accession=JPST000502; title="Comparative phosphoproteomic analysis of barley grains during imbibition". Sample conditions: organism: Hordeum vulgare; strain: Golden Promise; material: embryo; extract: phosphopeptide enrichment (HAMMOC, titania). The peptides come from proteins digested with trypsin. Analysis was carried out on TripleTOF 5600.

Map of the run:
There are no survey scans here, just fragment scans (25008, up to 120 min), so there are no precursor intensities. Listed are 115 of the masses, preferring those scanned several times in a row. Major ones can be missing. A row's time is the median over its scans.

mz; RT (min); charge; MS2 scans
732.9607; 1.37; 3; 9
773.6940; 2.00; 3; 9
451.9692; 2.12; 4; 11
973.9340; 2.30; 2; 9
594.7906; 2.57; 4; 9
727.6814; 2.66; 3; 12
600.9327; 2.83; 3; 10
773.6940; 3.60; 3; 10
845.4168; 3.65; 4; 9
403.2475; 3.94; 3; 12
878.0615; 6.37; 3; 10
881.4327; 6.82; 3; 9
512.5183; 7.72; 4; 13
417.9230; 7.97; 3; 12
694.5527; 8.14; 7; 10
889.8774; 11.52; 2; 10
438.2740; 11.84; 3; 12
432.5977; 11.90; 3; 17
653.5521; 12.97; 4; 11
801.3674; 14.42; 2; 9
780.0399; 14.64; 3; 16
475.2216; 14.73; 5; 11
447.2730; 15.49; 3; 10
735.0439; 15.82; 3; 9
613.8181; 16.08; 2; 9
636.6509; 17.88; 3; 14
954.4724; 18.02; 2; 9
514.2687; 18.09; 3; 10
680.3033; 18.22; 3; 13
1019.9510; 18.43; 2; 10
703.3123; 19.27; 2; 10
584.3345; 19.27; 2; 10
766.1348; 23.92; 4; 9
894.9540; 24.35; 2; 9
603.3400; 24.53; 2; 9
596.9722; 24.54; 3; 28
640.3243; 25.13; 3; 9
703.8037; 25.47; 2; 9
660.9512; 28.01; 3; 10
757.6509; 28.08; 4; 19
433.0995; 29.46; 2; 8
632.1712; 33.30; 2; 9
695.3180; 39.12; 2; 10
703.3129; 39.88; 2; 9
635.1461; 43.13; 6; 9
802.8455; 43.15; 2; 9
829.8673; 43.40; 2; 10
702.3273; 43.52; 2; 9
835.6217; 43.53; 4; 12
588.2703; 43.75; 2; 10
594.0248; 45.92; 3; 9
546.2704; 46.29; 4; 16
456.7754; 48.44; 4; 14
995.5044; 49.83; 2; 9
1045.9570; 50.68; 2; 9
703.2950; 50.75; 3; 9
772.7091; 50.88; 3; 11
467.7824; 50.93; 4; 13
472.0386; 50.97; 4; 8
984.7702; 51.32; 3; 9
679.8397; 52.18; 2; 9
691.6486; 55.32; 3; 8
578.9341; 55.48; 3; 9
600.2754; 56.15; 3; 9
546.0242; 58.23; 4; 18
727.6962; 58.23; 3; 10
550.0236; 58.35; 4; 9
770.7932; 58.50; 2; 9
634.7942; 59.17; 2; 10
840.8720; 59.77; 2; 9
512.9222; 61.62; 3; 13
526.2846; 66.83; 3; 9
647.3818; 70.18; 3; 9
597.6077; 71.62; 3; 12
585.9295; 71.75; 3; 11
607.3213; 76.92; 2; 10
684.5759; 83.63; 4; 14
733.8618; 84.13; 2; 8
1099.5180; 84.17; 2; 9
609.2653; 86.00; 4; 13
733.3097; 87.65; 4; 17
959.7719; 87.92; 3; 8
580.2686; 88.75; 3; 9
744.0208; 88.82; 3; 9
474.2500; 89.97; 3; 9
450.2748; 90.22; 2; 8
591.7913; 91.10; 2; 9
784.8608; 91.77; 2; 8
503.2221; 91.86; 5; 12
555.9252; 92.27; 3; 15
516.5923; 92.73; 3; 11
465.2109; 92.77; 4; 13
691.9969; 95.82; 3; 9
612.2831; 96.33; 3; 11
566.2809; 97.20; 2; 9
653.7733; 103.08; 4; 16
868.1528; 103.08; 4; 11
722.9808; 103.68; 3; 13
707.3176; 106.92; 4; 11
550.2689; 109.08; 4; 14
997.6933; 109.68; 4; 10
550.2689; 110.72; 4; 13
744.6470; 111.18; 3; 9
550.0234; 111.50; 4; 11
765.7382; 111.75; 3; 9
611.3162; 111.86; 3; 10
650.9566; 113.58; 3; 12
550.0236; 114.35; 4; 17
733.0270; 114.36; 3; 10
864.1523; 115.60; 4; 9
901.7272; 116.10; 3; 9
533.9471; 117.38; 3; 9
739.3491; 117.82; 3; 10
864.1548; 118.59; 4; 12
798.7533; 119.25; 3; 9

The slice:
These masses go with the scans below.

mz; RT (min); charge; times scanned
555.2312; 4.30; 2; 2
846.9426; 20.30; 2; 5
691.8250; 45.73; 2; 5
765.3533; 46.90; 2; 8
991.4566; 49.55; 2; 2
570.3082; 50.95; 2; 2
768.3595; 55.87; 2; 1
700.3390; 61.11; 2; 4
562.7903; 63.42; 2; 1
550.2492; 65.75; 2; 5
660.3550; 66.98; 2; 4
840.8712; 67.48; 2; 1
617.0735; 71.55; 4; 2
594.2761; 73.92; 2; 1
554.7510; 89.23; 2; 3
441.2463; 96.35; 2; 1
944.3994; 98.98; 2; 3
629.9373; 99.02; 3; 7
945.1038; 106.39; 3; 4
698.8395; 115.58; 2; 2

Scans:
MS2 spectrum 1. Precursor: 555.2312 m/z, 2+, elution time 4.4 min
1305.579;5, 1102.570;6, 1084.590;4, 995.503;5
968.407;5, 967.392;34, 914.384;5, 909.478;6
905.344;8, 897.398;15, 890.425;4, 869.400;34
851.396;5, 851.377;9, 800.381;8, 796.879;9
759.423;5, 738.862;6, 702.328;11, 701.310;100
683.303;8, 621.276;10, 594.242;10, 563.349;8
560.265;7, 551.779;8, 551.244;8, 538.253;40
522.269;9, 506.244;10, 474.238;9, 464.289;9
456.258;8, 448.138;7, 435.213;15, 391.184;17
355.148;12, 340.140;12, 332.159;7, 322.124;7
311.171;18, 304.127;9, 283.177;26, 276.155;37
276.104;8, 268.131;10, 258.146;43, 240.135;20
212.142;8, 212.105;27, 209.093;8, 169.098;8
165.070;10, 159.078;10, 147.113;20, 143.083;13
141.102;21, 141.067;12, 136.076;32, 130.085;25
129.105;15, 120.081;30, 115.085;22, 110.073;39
Explained peaks: 701.310 y5, 258.146 y2-H2O, 538.253 y4, 276.155 y2, 967.392 y7, 869.400 y7-H3PO4, 136.076 imm Y, 120.081 imm F, 212.105 b3-H3PO4, 130.085 y1-NH3, 115.085 a2, 147.113 y1, 311.171 b4-H3PO4, 391.184 y3, 435.213 y7-H3PO4++, 143.083 b2, 506.244 precursor-H3PO4++, 474.238 b5-H3PO4, 683.303 y5-H2O, 800.381 y6
What it could be: {"AAS(ph)VYFDEK": 0.99}

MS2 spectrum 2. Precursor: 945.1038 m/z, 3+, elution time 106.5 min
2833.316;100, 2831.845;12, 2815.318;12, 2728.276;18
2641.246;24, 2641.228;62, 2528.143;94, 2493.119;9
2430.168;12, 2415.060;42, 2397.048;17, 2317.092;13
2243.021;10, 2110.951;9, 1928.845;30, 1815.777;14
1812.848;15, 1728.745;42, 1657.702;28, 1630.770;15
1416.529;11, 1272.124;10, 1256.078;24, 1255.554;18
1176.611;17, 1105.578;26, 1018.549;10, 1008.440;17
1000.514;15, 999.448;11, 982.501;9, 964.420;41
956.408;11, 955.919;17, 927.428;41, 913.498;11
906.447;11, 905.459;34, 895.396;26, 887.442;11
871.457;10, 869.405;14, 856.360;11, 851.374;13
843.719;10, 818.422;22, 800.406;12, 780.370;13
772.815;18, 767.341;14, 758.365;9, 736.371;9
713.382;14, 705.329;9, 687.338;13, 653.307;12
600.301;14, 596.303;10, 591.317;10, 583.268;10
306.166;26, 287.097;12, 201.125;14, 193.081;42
Explained peaks: 2833.316 precursor, 2528.143 b23, 2641.228 b24, 2415.060 b22, 193.081 y2, 1728.745 b15, 964.420 b9-H3PO4, 905.459 y9, 1928.845 b17, 1657.702 b14, 306.166 y3, 895.396 b8, 1105.578 y11, 1256.078 b23-NH3++, 818.422 y8, 1255.554 b23-H2O++, 772.815 b13++, 2728.276 b25, 955.919 b17-H2O++, 1008.440 b18++, 2397.048 b22-H2O, 1176.611 y12, 1630.770 b15-H3PO4, 1000.514 y10-H2O, 1815.777 b16, 201.125 int SL, 767.341 b7, 780.370 b14-H3PO4++, 687.338 y7-H2O, 2317.092 b22-H3PO4, 800.406 y8-H2O, 653.307 b6, 2430.168 b23-H3PO4, 287.097 int NDG, 887.442 y9-H2O, 999.448 b18-H2O++, 856.360 b15-NH3++, 956.408 b17-NH3++, 1416.529 b12, 1018.549 y10, 2243.021 b20, 1272.124 b24-H3PO4++, 596.303 int PEQQL, 705.329 y7, 2110.951 b19-H2O
What it could be: {"SAQQHTNQS(ph)PEQQLASLSLNDGLISS": 0.99}

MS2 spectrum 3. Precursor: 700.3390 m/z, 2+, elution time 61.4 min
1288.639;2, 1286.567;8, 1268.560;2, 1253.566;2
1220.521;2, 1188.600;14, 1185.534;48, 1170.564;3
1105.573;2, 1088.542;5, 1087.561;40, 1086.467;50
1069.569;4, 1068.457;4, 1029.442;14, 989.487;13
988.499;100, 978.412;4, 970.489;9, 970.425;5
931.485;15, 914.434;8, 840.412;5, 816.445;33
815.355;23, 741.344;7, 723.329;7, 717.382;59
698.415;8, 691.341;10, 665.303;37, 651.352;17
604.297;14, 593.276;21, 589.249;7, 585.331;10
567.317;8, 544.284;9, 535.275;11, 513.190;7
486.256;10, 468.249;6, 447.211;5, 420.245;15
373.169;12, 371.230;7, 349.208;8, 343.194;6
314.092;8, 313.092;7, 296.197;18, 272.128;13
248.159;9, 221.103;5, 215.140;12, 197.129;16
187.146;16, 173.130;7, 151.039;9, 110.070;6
Explained peaks: 988.499 y10-H3PO4, 717.382 y7-H3PO4, 1086.467 y10, 1185.534 y11, 1087.561 y11-H3PO4, 816.445 y8-H3PO4, 815.355 y7, 593.276 y11++, 296.197 b3-H2O, 651.352 precursor-H3PO4++, 197.129 b2-H2O, 187.146 a2, 931.485 y9-H3PO4, 420.245 y4, 604.297 y6-H3PO4, 1188.600 y12-H3PO4, 1029.442 y9, 215.140 b2, 373.169 int TVGD, 535.275 y5, 691.341 precursor-H2O++, 486.256 b5, 585.331 b6, 248.159 y2, 544.284 y11-H3PO4++, 914.434 y8, 349.208 y3, 698.415 b7, 1286.567 y12, 567.317 b6-H2O, 371.230 b4, 468.249 b5-H2O, 1068.457 y10-H2O, 1253.566 b12, 1268.560 y12-H2O
What it could be: {"ITVGDVLS(ph)DATTK": 0.99}

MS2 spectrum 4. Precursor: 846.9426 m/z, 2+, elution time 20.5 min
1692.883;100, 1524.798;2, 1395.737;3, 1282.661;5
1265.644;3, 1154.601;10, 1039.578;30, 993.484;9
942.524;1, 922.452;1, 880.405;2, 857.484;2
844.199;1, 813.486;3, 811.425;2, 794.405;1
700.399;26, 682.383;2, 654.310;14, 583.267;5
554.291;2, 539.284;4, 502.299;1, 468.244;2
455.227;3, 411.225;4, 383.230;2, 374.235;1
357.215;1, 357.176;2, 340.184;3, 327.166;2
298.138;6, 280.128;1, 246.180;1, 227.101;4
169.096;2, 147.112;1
Explained peaks: 1692.883 precursor, 1039.578 y9, 700.399 y6, 654.310 b6, 1154.601 y10, 993.484 b9, 298.138 b3, 1282.661 y11, 411.225 b4, 539.284 b5, 227.101 int PE, 813.486 y7, 455.227 int PTQQ, 1265.644 y11-NH3, 340.184 int PEL, 1395.737 y12, 468.244 int PELQ, 682.383 y6-H2O, 383.230 a4, 169.096 b2, 554.291 int PTQQV, 811.425 y14++, 357.176 int LQD, 1524.798 y13, 327.166 int PTQ, 880.405 b8, 374.235 y3, 942.524 y8, 280.128 b3-H2O, 357.215 y3-NH3, 502.299 y4, 246.180 y2, 147.112 y1
What it could be: {"APELQDPEIPTQQVK": 0.99}

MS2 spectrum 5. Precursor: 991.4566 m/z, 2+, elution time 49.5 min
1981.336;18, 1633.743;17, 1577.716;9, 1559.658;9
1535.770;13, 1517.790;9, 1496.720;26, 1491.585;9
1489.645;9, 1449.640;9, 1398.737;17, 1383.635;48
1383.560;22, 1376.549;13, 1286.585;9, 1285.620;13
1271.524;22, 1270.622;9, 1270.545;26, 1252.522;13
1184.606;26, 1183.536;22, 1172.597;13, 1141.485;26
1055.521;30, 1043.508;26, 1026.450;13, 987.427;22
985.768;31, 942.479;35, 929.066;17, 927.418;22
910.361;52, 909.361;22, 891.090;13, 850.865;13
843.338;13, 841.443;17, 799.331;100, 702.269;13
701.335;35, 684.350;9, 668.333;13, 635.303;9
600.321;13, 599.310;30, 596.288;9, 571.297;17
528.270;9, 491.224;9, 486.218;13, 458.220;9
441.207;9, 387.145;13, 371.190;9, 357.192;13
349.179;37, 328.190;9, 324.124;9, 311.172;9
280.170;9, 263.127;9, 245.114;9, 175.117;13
Explained peaks: 799.331 y7, 910.361 y8-NH3, 1383.635 y12, 349.179 y3, 942.479 precursor-H3PO4++, 599.310 b6, 1055.521 b10, 1270.545 y11, 1141.485 y10, 1043.508 y10-H3PO4, 1496.720 y13, 841.443 b8, 1398.737 y13-H3PO4, 1633.743 b15, 1252.522 y11-H2O, 175.117 y1, 387.145 b4, 486.218 b5, 702.269 y6, 1026.450 y9, 1285.620 y12-H3PO4, 1535.770 b15-H3PO4, 458.220 a5
What it could be: {"AEGEVILEDVQPS(ph)SVSSR": 0.55, "AEGEVILEDVQPSS(ph)VSSR": 0.30, "AEGEVILEDVQPSSVSS(ph)R": 0.05}
Localization is not certain.

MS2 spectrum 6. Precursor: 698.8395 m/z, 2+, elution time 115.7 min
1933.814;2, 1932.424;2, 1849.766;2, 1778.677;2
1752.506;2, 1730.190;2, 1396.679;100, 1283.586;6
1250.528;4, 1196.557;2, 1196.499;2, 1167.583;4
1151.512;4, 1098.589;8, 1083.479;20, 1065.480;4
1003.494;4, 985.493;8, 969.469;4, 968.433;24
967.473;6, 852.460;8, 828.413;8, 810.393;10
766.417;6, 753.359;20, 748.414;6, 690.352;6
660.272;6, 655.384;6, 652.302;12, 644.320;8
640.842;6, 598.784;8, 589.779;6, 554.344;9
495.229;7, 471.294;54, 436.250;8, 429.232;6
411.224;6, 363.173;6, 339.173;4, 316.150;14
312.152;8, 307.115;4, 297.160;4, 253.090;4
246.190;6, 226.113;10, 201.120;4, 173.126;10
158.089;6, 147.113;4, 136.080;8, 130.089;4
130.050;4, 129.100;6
Explained peaks: 1396.679 precursor, 471.294 y4, 968.433 y8, 753.359 y6, 1083.479 y9, 316.150 int SLD, 652.302 y5, 173.126 a2, 598.784 y10++, 644.320 b6, 828.413 b8-H3PO4, 985.493 y9-H3PO4, 1098.589 y10-H3PO4, 411.224 b4-H2O, 429.232 b4, 589.779 y10-H2O++, 655.384 y6-H3PO4, 1283.586 y11, 130.089 y1-NH3, 147.113 y1, 201.120 b2, 1065.480 y9-H2O, 1151.512 b10, 1196.557 y10
What it could be: {"LSLDSQTT(ph)PQVK": 0.90, "LSLDSQT(ph)TPQVK": 0.05}
Localization is not certain.

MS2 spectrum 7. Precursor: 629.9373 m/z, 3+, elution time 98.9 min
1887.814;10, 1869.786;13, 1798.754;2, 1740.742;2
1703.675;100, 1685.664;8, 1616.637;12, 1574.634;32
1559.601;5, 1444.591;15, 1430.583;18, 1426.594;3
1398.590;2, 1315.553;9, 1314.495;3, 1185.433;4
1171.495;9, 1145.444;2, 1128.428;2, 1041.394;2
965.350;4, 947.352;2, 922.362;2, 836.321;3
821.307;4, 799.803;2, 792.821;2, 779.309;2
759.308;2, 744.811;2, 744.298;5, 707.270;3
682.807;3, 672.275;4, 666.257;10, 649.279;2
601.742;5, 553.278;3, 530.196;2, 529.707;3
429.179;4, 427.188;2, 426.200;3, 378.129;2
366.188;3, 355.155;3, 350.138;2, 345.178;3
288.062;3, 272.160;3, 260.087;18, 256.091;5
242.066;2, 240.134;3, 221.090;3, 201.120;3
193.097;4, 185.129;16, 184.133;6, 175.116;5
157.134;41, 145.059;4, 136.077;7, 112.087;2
Explained peaks: 1703.675 y12, 157.134 a2, 260.087 int SGD, 185.129 b2, 1444.591 y9, 1616.637 y11, 666.257 y8++, 1685.664 y12-H2O, 136.077 imm Y, 175.116 y1, 1559.601 y10, 145.059 int SG, 965.350 y5-NH3, 193.097 int GY-CO, 1426.594 y9-H2O, 221.090 int GY, 1314.495 y8-NH3, 272.160 b3, 836.321 y4-NH3, 426.200 b5-H2O, 112.087 imm R-NH3, 1798.754 y13-H2O
What it could be: {"ALSGDLGYEENC(gsh)RR": 0.35}

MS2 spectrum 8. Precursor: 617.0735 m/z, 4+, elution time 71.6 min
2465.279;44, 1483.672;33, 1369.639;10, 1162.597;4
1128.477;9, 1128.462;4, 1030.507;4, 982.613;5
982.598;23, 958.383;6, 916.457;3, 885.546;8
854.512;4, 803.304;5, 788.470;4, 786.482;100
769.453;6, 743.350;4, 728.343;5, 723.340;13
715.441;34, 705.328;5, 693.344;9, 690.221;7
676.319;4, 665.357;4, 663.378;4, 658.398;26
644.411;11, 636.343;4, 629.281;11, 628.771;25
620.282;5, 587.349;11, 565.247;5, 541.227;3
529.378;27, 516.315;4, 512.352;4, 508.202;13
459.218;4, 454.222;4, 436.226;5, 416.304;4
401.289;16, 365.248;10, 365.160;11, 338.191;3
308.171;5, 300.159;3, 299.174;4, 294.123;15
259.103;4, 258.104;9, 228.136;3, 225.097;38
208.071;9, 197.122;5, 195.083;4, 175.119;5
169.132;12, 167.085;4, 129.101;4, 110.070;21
Explained peaks: 786.482 y7, 225.097 b2, 715.441 y6, 1483.672 b14, 529.378 y4, 628.771 b12++, 982.598 y9, 110.070 imm H, 294.123 b3-H3PO4, 508.202 b10++, 723.340 b8-H3PO4, 644.411 y5, 365.160 b4-H3PO4, 1369.639 b13, 693.344 b14-H3PO4++, 1128.477 b11, 885.546 y8, 690.221 b7-H2O, 958.383 b9, 769.453 y7-NH3, 436.226 int HGIQ, 803.304 b8-H2O, 308.171 int LHG, 416.304 y3, 459.218 b10-H3PO4++, 129.101 y1-H2O, 512.352 y4-NH3, 676.319 b13-H2O++, 1030.507 b11-H3PO4
What it could be: {"SHS(ph)ATGSLHGIQLNPVAADILRK": 0.60, "SHSATGS(ph)LHGIQLNPVAADILRK": 0.25, "SHSAT(ph)GSLHGIQLNPVAADILRK": 0.10}
Localization is not certain.

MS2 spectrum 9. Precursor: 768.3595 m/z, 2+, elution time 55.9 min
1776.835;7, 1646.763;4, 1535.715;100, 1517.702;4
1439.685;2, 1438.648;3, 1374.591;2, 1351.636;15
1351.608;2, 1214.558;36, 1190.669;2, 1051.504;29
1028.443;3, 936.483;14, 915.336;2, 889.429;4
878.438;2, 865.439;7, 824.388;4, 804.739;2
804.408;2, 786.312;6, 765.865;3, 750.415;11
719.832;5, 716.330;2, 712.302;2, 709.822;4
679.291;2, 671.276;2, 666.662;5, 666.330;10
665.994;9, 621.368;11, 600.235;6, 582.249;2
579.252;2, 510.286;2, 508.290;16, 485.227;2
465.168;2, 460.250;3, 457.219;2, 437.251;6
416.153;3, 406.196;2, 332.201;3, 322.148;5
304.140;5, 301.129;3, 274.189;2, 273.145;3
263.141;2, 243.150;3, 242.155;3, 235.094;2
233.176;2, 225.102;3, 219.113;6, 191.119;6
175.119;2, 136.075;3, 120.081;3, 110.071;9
Explained peaks: 1535.715 precursor, 1214.558 y10, 1051.504 y9, 508.290 y4, 1351.636 y11, 936.483 y8, 750.415 y6, 621.368 y5, 110.071 imm H, 865.439 y7, 437.251 y3, 600.235 b5, 786.312 b7, 304.140 b3-H2O, 322.148 b3, 719.832 y12++, 301.129 int HY, 1438.648 y12, 1028.443 b9, 136.075 imm Y, 416.153 int HYD, 274.189 y2, 915.336 b8, 175.119 y1, 671.276 b6, 263.141 int YV
What it could be: {"PSHYDADEIAYVR": 0.99}

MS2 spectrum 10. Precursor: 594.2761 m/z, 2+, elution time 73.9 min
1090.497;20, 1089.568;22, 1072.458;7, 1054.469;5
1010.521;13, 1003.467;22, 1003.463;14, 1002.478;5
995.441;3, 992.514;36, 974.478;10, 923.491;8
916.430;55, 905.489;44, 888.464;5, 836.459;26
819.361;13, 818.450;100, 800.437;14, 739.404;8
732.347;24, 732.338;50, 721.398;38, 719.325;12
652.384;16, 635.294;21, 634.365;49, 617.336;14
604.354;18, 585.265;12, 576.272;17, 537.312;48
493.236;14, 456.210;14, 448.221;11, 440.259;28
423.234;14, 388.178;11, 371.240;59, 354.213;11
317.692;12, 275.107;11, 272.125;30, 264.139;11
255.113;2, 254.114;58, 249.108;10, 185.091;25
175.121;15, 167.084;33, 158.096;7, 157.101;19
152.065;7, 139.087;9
Explained peaks: 818.450 y8-H3PO4, 371.240 y3, 254.114 b3-H2O, 916.430 y8, 634.365 y6-H3PO4, 537.312 y5-H3PO4, 905.489 y9-H3PO4, 721.398 y7-H3PO4, 992.514 y10-H3PO4, 167.084 b2-H2O, 272.125 b3, 440.259 y4-H3PO4, 185.091 b2, 732.347 y6, 635.294 y5, 1090.497 y10, 175.121 y1, 1003.463 y9, 456.210 b5, 493.236 y9-H2O++, 317.692 y6-H3PO4++, 585.265 precursor-H2O++, 354.213 y3-NH3
What it could be: {"PSSPSPPS(ph)PVR": 0.99}

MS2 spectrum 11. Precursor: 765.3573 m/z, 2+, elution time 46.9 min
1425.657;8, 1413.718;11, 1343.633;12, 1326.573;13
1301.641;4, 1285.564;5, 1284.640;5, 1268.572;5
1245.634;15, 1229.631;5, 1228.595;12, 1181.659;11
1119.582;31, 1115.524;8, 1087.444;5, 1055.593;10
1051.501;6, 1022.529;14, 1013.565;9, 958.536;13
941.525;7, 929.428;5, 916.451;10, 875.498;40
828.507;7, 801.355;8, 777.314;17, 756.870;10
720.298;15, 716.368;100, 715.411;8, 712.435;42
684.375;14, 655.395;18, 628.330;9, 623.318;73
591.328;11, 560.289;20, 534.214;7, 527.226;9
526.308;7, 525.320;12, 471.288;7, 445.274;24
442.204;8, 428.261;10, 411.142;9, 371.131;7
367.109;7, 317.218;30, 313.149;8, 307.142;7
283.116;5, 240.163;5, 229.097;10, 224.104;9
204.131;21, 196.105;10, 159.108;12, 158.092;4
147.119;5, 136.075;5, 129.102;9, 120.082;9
Explained peaks: 716.368 precursor-H3PO4++, 623.318 y12-H3PO4++, 712.435 y7, 875.498 y8, 1119.582 y10, 317.218 y3, 445.274 y4, 204.131 y2, 560.289 y10++, 777.314 b8-H3PO4, 720.298 b7-H3PO4, 1245.634 y12-H3PO4, 1022.529 y9, 1326.573 b12, 958.536 y9-CH4SO, 1228.595 b12-H3PO4, 129.102 y1-H2O, 1425.657 y13-NH3, 1115.524 b11-H3PO4, 313.149 b4-H3PO4, 136.075 imm Y, 1268.572 y11-H2O
What it could be: {"SVGS(ph)PM(ox)YGPLQIGK": 0.98}

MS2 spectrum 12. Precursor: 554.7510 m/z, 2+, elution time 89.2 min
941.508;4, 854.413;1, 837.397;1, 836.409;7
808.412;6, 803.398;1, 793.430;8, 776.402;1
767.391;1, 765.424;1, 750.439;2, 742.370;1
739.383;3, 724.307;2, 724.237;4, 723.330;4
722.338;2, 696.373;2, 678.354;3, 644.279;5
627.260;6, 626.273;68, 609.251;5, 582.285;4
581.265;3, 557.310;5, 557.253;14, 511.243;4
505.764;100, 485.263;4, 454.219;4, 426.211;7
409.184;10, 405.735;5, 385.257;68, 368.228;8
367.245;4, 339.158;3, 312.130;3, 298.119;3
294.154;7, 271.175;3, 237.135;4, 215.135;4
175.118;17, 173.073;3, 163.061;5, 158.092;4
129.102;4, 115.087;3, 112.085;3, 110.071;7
Explained peaks: 505.764 precursor-H3PO4++, 626.273 b6-H3PO4, 385.257 y3, 175.118 y1, 793.430 y7-NH3, 368.228 y3-NH3, 426.211 int PRGD, 836.409 b8-H3PO4, 557.310 y5, 405.735 y7++, 724.237 b6, 941.508 y8, 158.092 y1-NH3, 511.243 b5-H3PO4, 367.245 y3-H2O, 454.219 b4-H3PO4, 723.330 b7-H3PO4, 298.119 b3-H3PO4, 271.175 y2-NH3, 696.373 y6-NH3
What it could be: {"S(ph)MPRGDPLR": 0.99}

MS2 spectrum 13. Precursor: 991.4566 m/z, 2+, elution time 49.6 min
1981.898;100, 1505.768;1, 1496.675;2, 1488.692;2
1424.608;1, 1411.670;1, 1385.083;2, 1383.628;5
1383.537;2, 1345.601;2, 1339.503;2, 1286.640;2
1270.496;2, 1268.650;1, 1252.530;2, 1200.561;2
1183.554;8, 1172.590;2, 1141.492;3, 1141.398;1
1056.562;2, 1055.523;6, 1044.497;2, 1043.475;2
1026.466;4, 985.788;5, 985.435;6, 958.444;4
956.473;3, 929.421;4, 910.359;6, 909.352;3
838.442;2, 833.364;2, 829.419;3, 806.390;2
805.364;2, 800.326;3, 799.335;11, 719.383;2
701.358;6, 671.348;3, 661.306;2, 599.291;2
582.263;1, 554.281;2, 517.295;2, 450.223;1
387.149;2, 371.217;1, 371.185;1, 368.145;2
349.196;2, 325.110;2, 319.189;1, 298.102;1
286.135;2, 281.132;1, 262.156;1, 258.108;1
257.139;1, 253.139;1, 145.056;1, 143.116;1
Explained peaks: 799.335 y7, 1055.523 b10, 701.358 y7-H3PO4, 910.359 y8-NH3, 1383.628 y12, 1026.466 y9, 1141.492 y10, 829.419 y8-H3PO4, 956.473 b9, 387.149 b4, 1252.530 y11-H2O, 1496.675 y13, 258.108 b3
What it could be: {"AEGEVILEDVQPSSVS(ph)SR": 0.35, "AEGEVILEDVQPSS(ph)VSSR": 0.25, "AEGEVILEDVQPS(ph)SVSSR": 0.15, "AEGEVILEDVQPSSVSS(ph)R": 0.10}
Localization is not certain.

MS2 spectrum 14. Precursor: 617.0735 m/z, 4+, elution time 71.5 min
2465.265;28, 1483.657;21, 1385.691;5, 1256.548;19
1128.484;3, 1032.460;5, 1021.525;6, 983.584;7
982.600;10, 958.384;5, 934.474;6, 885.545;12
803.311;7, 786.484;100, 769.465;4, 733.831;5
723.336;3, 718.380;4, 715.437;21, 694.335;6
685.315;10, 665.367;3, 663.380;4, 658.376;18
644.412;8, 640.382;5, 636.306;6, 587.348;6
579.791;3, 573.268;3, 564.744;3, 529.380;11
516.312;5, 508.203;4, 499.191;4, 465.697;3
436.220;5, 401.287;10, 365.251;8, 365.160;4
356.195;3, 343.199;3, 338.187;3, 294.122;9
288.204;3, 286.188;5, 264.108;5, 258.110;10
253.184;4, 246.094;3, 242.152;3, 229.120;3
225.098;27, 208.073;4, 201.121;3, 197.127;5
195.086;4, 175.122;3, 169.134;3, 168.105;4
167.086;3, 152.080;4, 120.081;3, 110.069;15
Explained peaks: 786.484 y7, 2465.265 precursor, 225.098 b2, 715.437 y6, 1483.657 b14, 1256.548 b12, 110.069 imm H, 885.545 y8, 529.380 y4, 982.600 y9, 685.315 b13++, 294.122 b3-H3PO4, 644.412 y5, 803.311 b8-H2O, 958.384 b9, 1385.691 b14-H3PO4, 286.188 y2-NH3, 197.127 int PV, 733.831 b14-NH3++, 769.465 y7-NH3, 508.203 b10++, 195.086 int HG, 365.160 b4-H3PO4, 499.191 b10-H2O++, 579.791 b12-H3PO4++, 723.336 b8-H3PO4, 169.134 int PV-CO, 564.744 b11++, 1128.484 b11, 201.121 int SL, 229.120 int DI, 356.195 int QLN
What it could be: {"SHS(ph)ATGSLHGIQLNPVAADILRK": 0.75, "SHSATGS(ph)LHGIQLNPVAADILRK": 0.10, "SHSAT(ph)GSLHGIQLNPVAADILRK": 0.10}
Localization is not certain.

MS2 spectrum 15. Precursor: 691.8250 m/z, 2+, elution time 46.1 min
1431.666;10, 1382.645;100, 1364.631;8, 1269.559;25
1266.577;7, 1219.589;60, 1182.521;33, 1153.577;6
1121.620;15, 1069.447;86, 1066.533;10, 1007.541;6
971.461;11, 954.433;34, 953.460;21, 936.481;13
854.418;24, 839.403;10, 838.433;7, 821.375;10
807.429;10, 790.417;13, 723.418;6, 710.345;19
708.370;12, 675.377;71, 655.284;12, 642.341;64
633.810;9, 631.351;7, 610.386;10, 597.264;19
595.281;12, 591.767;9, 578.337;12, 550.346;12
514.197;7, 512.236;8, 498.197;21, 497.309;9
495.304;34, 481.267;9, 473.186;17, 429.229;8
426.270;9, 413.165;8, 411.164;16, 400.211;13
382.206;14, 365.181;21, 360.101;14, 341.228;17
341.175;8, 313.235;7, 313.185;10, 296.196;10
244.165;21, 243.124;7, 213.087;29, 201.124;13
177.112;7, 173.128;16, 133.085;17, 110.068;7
Explained peaks: 1382.645 precursor, 1069.447 y9, 954.433 y8, 1182.521 y10, 1269.559 y11, 244.165 y2, 498.197 y4, 710.345 y6, 597.264 y5, 473.186 int IDDE, 173.128 a2, 411.164 y3, 360.101 int DDE, 201.124 b2, 400.211 y4-H3PO4, 655.284 b6-H2O, 971.461 y9-H3PO4, 839.403 y7, 296.196 b3-H2O, 313.185 y3-H3PO4, 821.375 y7-H2O, 591.767 y10++, 429.229 b4
What it could be: {"LSIDDELVSS(ph)PK": 0.99}

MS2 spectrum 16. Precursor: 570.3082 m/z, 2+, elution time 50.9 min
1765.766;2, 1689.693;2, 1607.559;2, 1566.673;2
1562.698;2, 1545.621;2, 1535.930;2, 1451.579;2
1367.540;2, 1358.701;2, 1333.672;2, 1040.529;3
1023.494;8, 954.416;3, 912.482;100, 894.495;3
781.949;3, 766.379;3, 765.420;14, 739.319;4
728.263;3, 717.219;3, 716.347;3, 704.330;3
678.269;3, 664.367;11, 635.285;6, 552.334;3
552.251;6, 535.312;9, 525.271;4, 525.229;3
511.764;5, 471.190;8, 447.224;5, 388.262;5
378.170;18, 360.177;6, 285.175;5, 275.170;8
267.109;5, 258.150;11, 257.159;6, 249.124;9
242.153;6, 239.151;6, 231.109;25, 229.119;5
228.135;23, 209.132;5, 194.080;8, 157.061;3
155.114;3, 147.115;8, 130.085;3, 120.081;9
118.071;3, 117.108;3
Explained peaks: 912.482 y7, 228.135 b2, 765.420 y6, 664.367 y5, 120.081 imm F, 249.124 int FT, 147.115 y1, 275.170 y2, 1023.494 y8-NH3, 257.159 y2-H2O, 388.262 y3, 511.764 y8-H2O++, 130.085 y1-NH3, 1040.529 y8
What it could be: {"VQFTEFIQK": 0.99}

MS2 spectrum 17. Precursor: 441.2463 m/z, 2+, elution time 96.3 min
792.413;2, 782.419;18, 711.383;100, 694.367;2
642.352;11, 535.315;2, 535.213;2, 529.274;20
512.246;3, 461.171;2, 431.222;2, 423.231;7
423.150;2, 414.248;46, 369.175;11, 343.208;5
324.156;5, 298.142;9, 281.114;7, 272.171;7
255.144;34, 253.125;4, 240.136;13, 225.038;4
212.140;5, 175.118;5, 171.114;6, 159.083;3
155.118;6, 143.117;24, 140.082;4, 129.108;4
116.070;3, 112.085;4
Explained peaks: 711.383 y6, 255.144 y2-NH3, 143.117 a2, 782.419 y7, 298.142 y5-NH3++, 272.171 y2, 171.114 b2, 175.118 y1
What it could be: {"VAVQDPPR": 0.35}

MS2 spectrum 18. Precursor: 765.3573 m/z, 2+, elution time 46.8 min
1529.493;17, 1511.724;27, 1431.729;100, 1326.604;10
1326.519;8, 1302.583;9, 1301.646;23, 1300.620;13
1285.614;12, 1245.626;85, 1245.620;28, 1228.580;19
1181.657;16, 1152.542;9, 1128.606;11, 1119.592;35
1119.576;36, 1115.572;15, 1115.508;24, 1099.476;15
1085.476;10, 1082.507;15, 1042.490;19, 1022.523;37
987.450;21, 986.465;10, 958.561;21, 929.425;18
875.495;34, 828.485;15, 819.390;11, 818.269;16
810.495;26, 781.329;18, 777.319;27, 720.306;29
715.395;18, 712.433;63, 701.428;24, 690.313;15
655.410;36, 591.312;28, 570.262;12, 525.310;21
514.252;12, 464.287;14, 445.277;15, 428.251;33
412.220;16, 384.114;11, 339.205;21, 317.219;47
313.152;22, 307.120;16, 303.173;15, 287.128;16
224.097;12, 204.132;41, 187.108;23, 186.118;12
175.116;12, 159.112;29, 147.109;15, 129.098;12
The same precursor as scan 11 and at about the same time. The peaks in common include that scan's y2, y3, y4, y7, y8, y9 and y10.
Explained peaks: 1245.626 y12-H3PO4, 712.433 y7, 317.219 y3, 204.132 y2, 1022.523 y9, 655.410 y6, 1119.592 y10, 875.495 y8, 428.251 y4-NH3, 159.112 a2, 720.306 b7-H3PO4, 777.319 b8-H3PO4, 1115.508 b11-H3PO4, 187.108 b2, 313.152 b4-H3PO4, 987.450 b10-H3PO4, 1228.580 b12-H3PO4, 818.269 b7, 445.277 y4, 1285.614 b13-H3PO4, 1326.604 b12
What it could be: {"SVGS(ph)PM(ox)YGPLQIGK": 0.98}

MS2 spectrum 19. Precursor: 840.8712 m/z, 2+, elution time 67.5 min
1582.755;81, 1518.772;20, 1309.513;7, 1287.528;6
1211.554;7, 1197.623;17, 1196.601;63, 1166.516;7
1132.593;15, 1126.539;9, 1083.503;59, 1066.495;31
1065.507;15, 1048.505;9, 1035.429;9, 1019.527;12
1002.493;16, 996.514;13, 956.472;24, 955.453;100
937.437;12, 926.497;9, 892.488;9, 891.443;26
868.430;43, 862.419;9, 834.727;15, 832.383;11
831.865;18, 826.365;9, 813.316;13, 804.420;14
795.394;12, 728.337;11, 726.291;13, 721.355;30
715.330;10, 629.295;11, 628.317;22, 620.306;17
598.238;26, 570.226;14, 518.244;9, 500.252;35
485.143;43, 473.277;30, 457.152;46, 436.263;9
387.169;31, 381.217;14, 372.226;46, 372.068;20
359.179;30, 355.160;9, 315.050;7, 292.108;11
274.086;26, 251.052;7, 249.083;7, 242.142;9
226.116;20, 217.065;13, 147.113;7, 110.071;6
Explained peaks: 955.453 y8, 1196.601 y10, 1083.503 y9, 372.226 y3, 457.152 a4, 868.430 y7, 485.143 b4, 500.252 b5-H3PO4, 387.169 b4-H3PO4, 1066.495 y9-NH3, 473.277 y4, 721.355 y6, 274.086 b3-H3PO4, 598.238 b5, 628.317 b6-H3PO4, 372.068 b3, 831.865 precursor-H2O++, 620.306 y5, 1132.593 y10-CH4SO, 1065.507 y9-H2O, 804.420 y7-CH4SO, 726.291 b6, 217.065 b2-H3PO4, 813.316 b7, 937.437 y8-H2O, 715.330 b7-H3PO4, 862.419 b8-H3PO4, 147.113 y1, 1211.554 b11-H3PO4, 1309.513 b11
What it could be: {"M(ox)S(ph)GLLQSFTM(ox)TPQK": 0.99}

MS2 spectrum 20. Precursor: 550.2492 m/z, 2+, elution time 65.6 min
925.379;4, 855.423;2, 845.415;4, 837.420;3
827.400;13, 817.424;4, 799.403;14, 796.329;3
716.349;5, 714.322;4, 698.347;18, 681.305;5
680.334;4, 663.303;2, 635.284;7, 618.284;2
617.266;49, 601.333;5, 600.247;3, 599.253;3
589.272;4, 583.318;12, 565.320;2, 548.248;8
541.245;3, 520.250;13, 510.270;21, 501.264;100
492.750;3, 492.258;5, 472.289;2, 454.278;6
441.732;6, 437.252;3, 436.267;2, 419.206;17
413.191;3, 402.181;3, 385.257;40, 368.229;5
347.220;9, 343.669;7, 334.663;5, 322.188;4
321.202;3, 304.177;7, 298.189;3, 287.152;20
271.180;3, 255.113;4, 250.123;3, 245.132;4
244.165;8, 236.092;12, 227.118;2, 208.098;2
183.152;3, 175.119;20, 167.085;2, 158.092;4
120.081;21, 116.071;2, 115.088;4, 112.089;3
Explained peaks: 501.264 precursor-H3PO4++, 617.266 b5-H3PO4, 385.257 y3, 120.081 imm F, 175.119 y1, 287.152 b2-NH3, 698.347 y6-H3PO4, 419.206 b3, 827.400 b7-H3PO4, 520.250 a4, 583.318 y5-H3PO4, 548.248 b4, 304.177 b2, 454.278 y4-H3PO4, 681.305 y5, 368.229 y3-NH3, 158.092 y1-NH3, 714.322 b6-H3PO4, 925.379 b7, 112.089 imm R-NH3, 402.181 b3-NH3, 796.329 y6, 541.245 precursor-H2O++, 271.180 y2-NH3
What it could be: {"FRDES(ph)PLR": 0.99}

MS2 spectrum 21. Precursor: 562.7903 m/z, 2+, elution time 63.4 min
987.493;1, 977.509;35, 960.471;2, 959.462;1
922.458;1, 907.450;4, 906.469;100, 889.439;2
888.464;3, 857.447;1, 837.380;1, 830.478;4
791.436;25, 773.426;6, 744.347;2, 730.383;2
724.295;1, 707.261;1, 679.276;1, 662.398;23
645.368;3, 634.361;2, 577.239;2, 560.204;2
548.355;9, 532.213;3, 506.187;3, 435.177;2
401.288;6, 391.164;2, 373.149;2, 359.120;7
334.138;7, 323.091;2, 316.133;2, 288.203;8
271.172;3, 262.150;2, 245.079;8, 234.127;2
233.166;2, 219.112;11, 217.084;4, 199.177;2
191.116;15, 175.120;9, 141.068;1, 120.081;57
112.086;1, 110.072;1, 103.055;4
Explained peaks: 906.469 y7, 120.081 imm F, 977.509 y8, 791.436 y6, 662.398 y5, 191.116 a2, 219.112 b2, 548.355 y4, 175.120 y1, 245.079 int DE, 288.203 y2, 334.138 b3, 359.120 int DEN, 773.426 y6-H2O, 401.288 y3, 217.084 int DE-CO, 645.368 y5-NH3, 271.172 y2-NH3, 506.187 int DENF, 888.464 y7-H2O, 889.439 y7-NH3, 960.471 y8-NH3, 391.164 int ENF, 316.133 b3-H2O, 560.204 b5-NH3, 373.149 int ENF-H2O, 112.086 imm R-NH3, 707.261 b6-NH3, 724.295 b6, 837.380 b7
What it could be: {"FADENFLLR": 0.99}

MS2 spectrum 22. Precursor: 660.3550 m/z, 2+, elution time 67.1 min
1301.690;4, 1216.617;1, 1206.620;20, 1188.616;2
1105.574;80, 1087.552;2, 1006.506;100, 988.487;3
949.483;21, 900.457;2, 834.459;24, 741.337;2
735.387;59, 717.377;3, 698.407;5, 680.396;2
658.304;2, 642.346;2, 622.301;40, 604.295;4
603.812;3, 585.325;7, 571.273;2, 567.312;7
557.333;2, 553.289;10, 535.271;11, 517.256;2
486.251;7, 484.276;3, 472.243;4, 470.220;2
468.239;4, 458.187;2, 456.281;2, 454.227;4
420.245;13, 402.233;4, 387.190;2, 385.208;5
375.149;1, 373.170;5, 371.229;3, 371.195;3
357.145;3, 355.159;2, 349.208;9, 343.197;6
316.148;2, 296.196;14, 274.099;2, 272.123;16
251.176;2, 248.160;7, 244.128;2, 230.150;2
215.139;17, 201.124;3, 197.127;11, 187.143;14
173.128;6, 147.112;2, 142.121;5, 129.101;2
Compared with scan 3, the neutral mass is about 79.97 Da lighter. The peaks in common include that scan's b4, b5, b6, b7, y2, y3, y4 and y5. Moved by the same mass: scan 3's y7 to 735.387, y8 to 834.459, y9 to 949.483, y10 to 1006.506, y11 to 1105.574.
Explained peaks: 1006.506 y10, 1105.574 y11, 735.387 y7, 622.301 y6, 834.459 y8, 949.483 y9, 1206.620 y12, 215.139 b2, 272.123 int VGD, 187.143 a2, 296.196 b3-H2O, 420.245 y4, 535.271 y5, 197.127 b2-H2O, 553.289 y11++, 349.208 y3, 567.312 b6-H2O, 248.160 y2, 585.325 b6, 486.251 b5, 173.128 int TV-CO, 698.407 b7, 373.170 int TVGD, 385.208 int GDVL, 402.233 y4-H2O, 468.239 b5-H2O, 604.295 y6-H2O, 201.124 int TV, 988.487 y10-H2O, 603.812 y12++, 717.377 y7-H2O, 371.229 b4, 371.195 int VGDV, 680.396 b7-H2O, 1087.552 y11-H2O, 147.112 y1, 316.148 int LSD, 230.150 y2-H2O, 129.101 y1-H2O, 517.256 y5-H2O, 1188.616 y12-H2O, 387.190 int LSDA, 900.457 b9, 375.149 int SDAT
What it could be: {"ITVGDVLSDATTK": 0.99}

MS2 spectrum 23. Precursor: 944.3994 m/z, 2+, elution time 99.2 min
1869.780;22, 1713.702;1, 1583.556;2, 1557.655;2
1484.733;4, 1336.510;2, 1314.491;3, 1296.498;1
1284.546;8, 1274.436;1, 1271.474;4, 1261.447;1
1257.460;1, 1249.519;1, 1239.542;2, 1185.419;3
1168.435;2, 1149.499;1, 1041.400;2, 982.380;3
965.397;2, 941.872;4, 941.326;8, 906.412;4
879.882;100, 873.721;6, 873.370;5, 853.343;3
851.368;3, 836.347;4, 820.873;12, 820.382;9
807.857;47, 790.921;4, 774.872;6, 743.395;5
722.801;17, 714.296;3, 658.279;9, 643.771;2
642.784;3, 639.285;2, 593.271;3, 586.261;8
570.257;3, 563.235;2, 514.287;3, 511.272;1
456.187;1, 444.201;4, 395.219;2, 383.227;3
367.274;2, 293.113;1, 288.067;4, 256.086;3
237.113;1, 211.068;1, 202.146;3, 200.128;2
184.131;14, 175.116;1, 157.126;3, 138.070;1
Explained peaks: 722.801 y9++, 444.201 b5, 906.412 b9, 853.343 y4, 1314.491 y8-NH3, 714.296 y9-NH3++, 982.380 y5, 1713.702 b13, 175.116 y1, 1149.499 b11, 1257.460 y7-NH3
What it could be: {"ALSGDLGYEENC(gsh)RR": 0.40}

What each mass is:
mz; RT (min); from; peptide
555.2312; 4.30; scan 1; AAS(ph)VYFDEK
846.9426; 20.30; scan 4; APELQDPEIPTQQVK
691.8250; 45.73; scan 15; LSIDDELVSS(ph)PK
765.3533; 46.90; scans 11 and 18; SVGS(ph)PM(ox)YGPLQIGK
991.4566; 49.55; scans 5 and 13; AEGEVILEDVQPS(ph)SVSSR (site uncertain)
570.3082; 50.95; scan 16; VQFTEFIQK
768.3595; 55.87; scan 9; PSHYDADEIAYVR
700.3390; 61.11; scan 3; ITVGDVLS(ph)DATTK
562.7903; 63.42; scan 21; FADENFLLR
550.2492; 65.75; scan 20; FRDES(ph)PLR
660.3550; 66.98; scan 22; ITVGDVLSDATTK
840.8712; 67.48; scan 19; M(ox)S(ph)GLLQSFTM(ox)TPQK
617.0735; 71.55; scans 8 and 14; SHS(ph)ATGSLHGIQLNPVAADILRK (site uncertain)
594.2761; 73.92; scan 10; PSSPSPPS(ph)PVR
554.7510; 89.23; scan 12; S(ph)MPRGDPLR
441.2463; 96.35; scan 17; VAVQDPPR (only a guess)
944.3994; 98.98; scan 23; ALSGDLGYEENC(gsh)RR (only a guess)
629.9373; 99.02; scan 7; ALSGDLGYEENC(gsh)RR (only a guess)
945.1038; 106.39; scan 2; SAQQHTNQS(ph)PEQQLASLSLNDGLISS
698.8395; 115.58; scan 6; LSLDSQTT(ph)PQVK (site uncertain)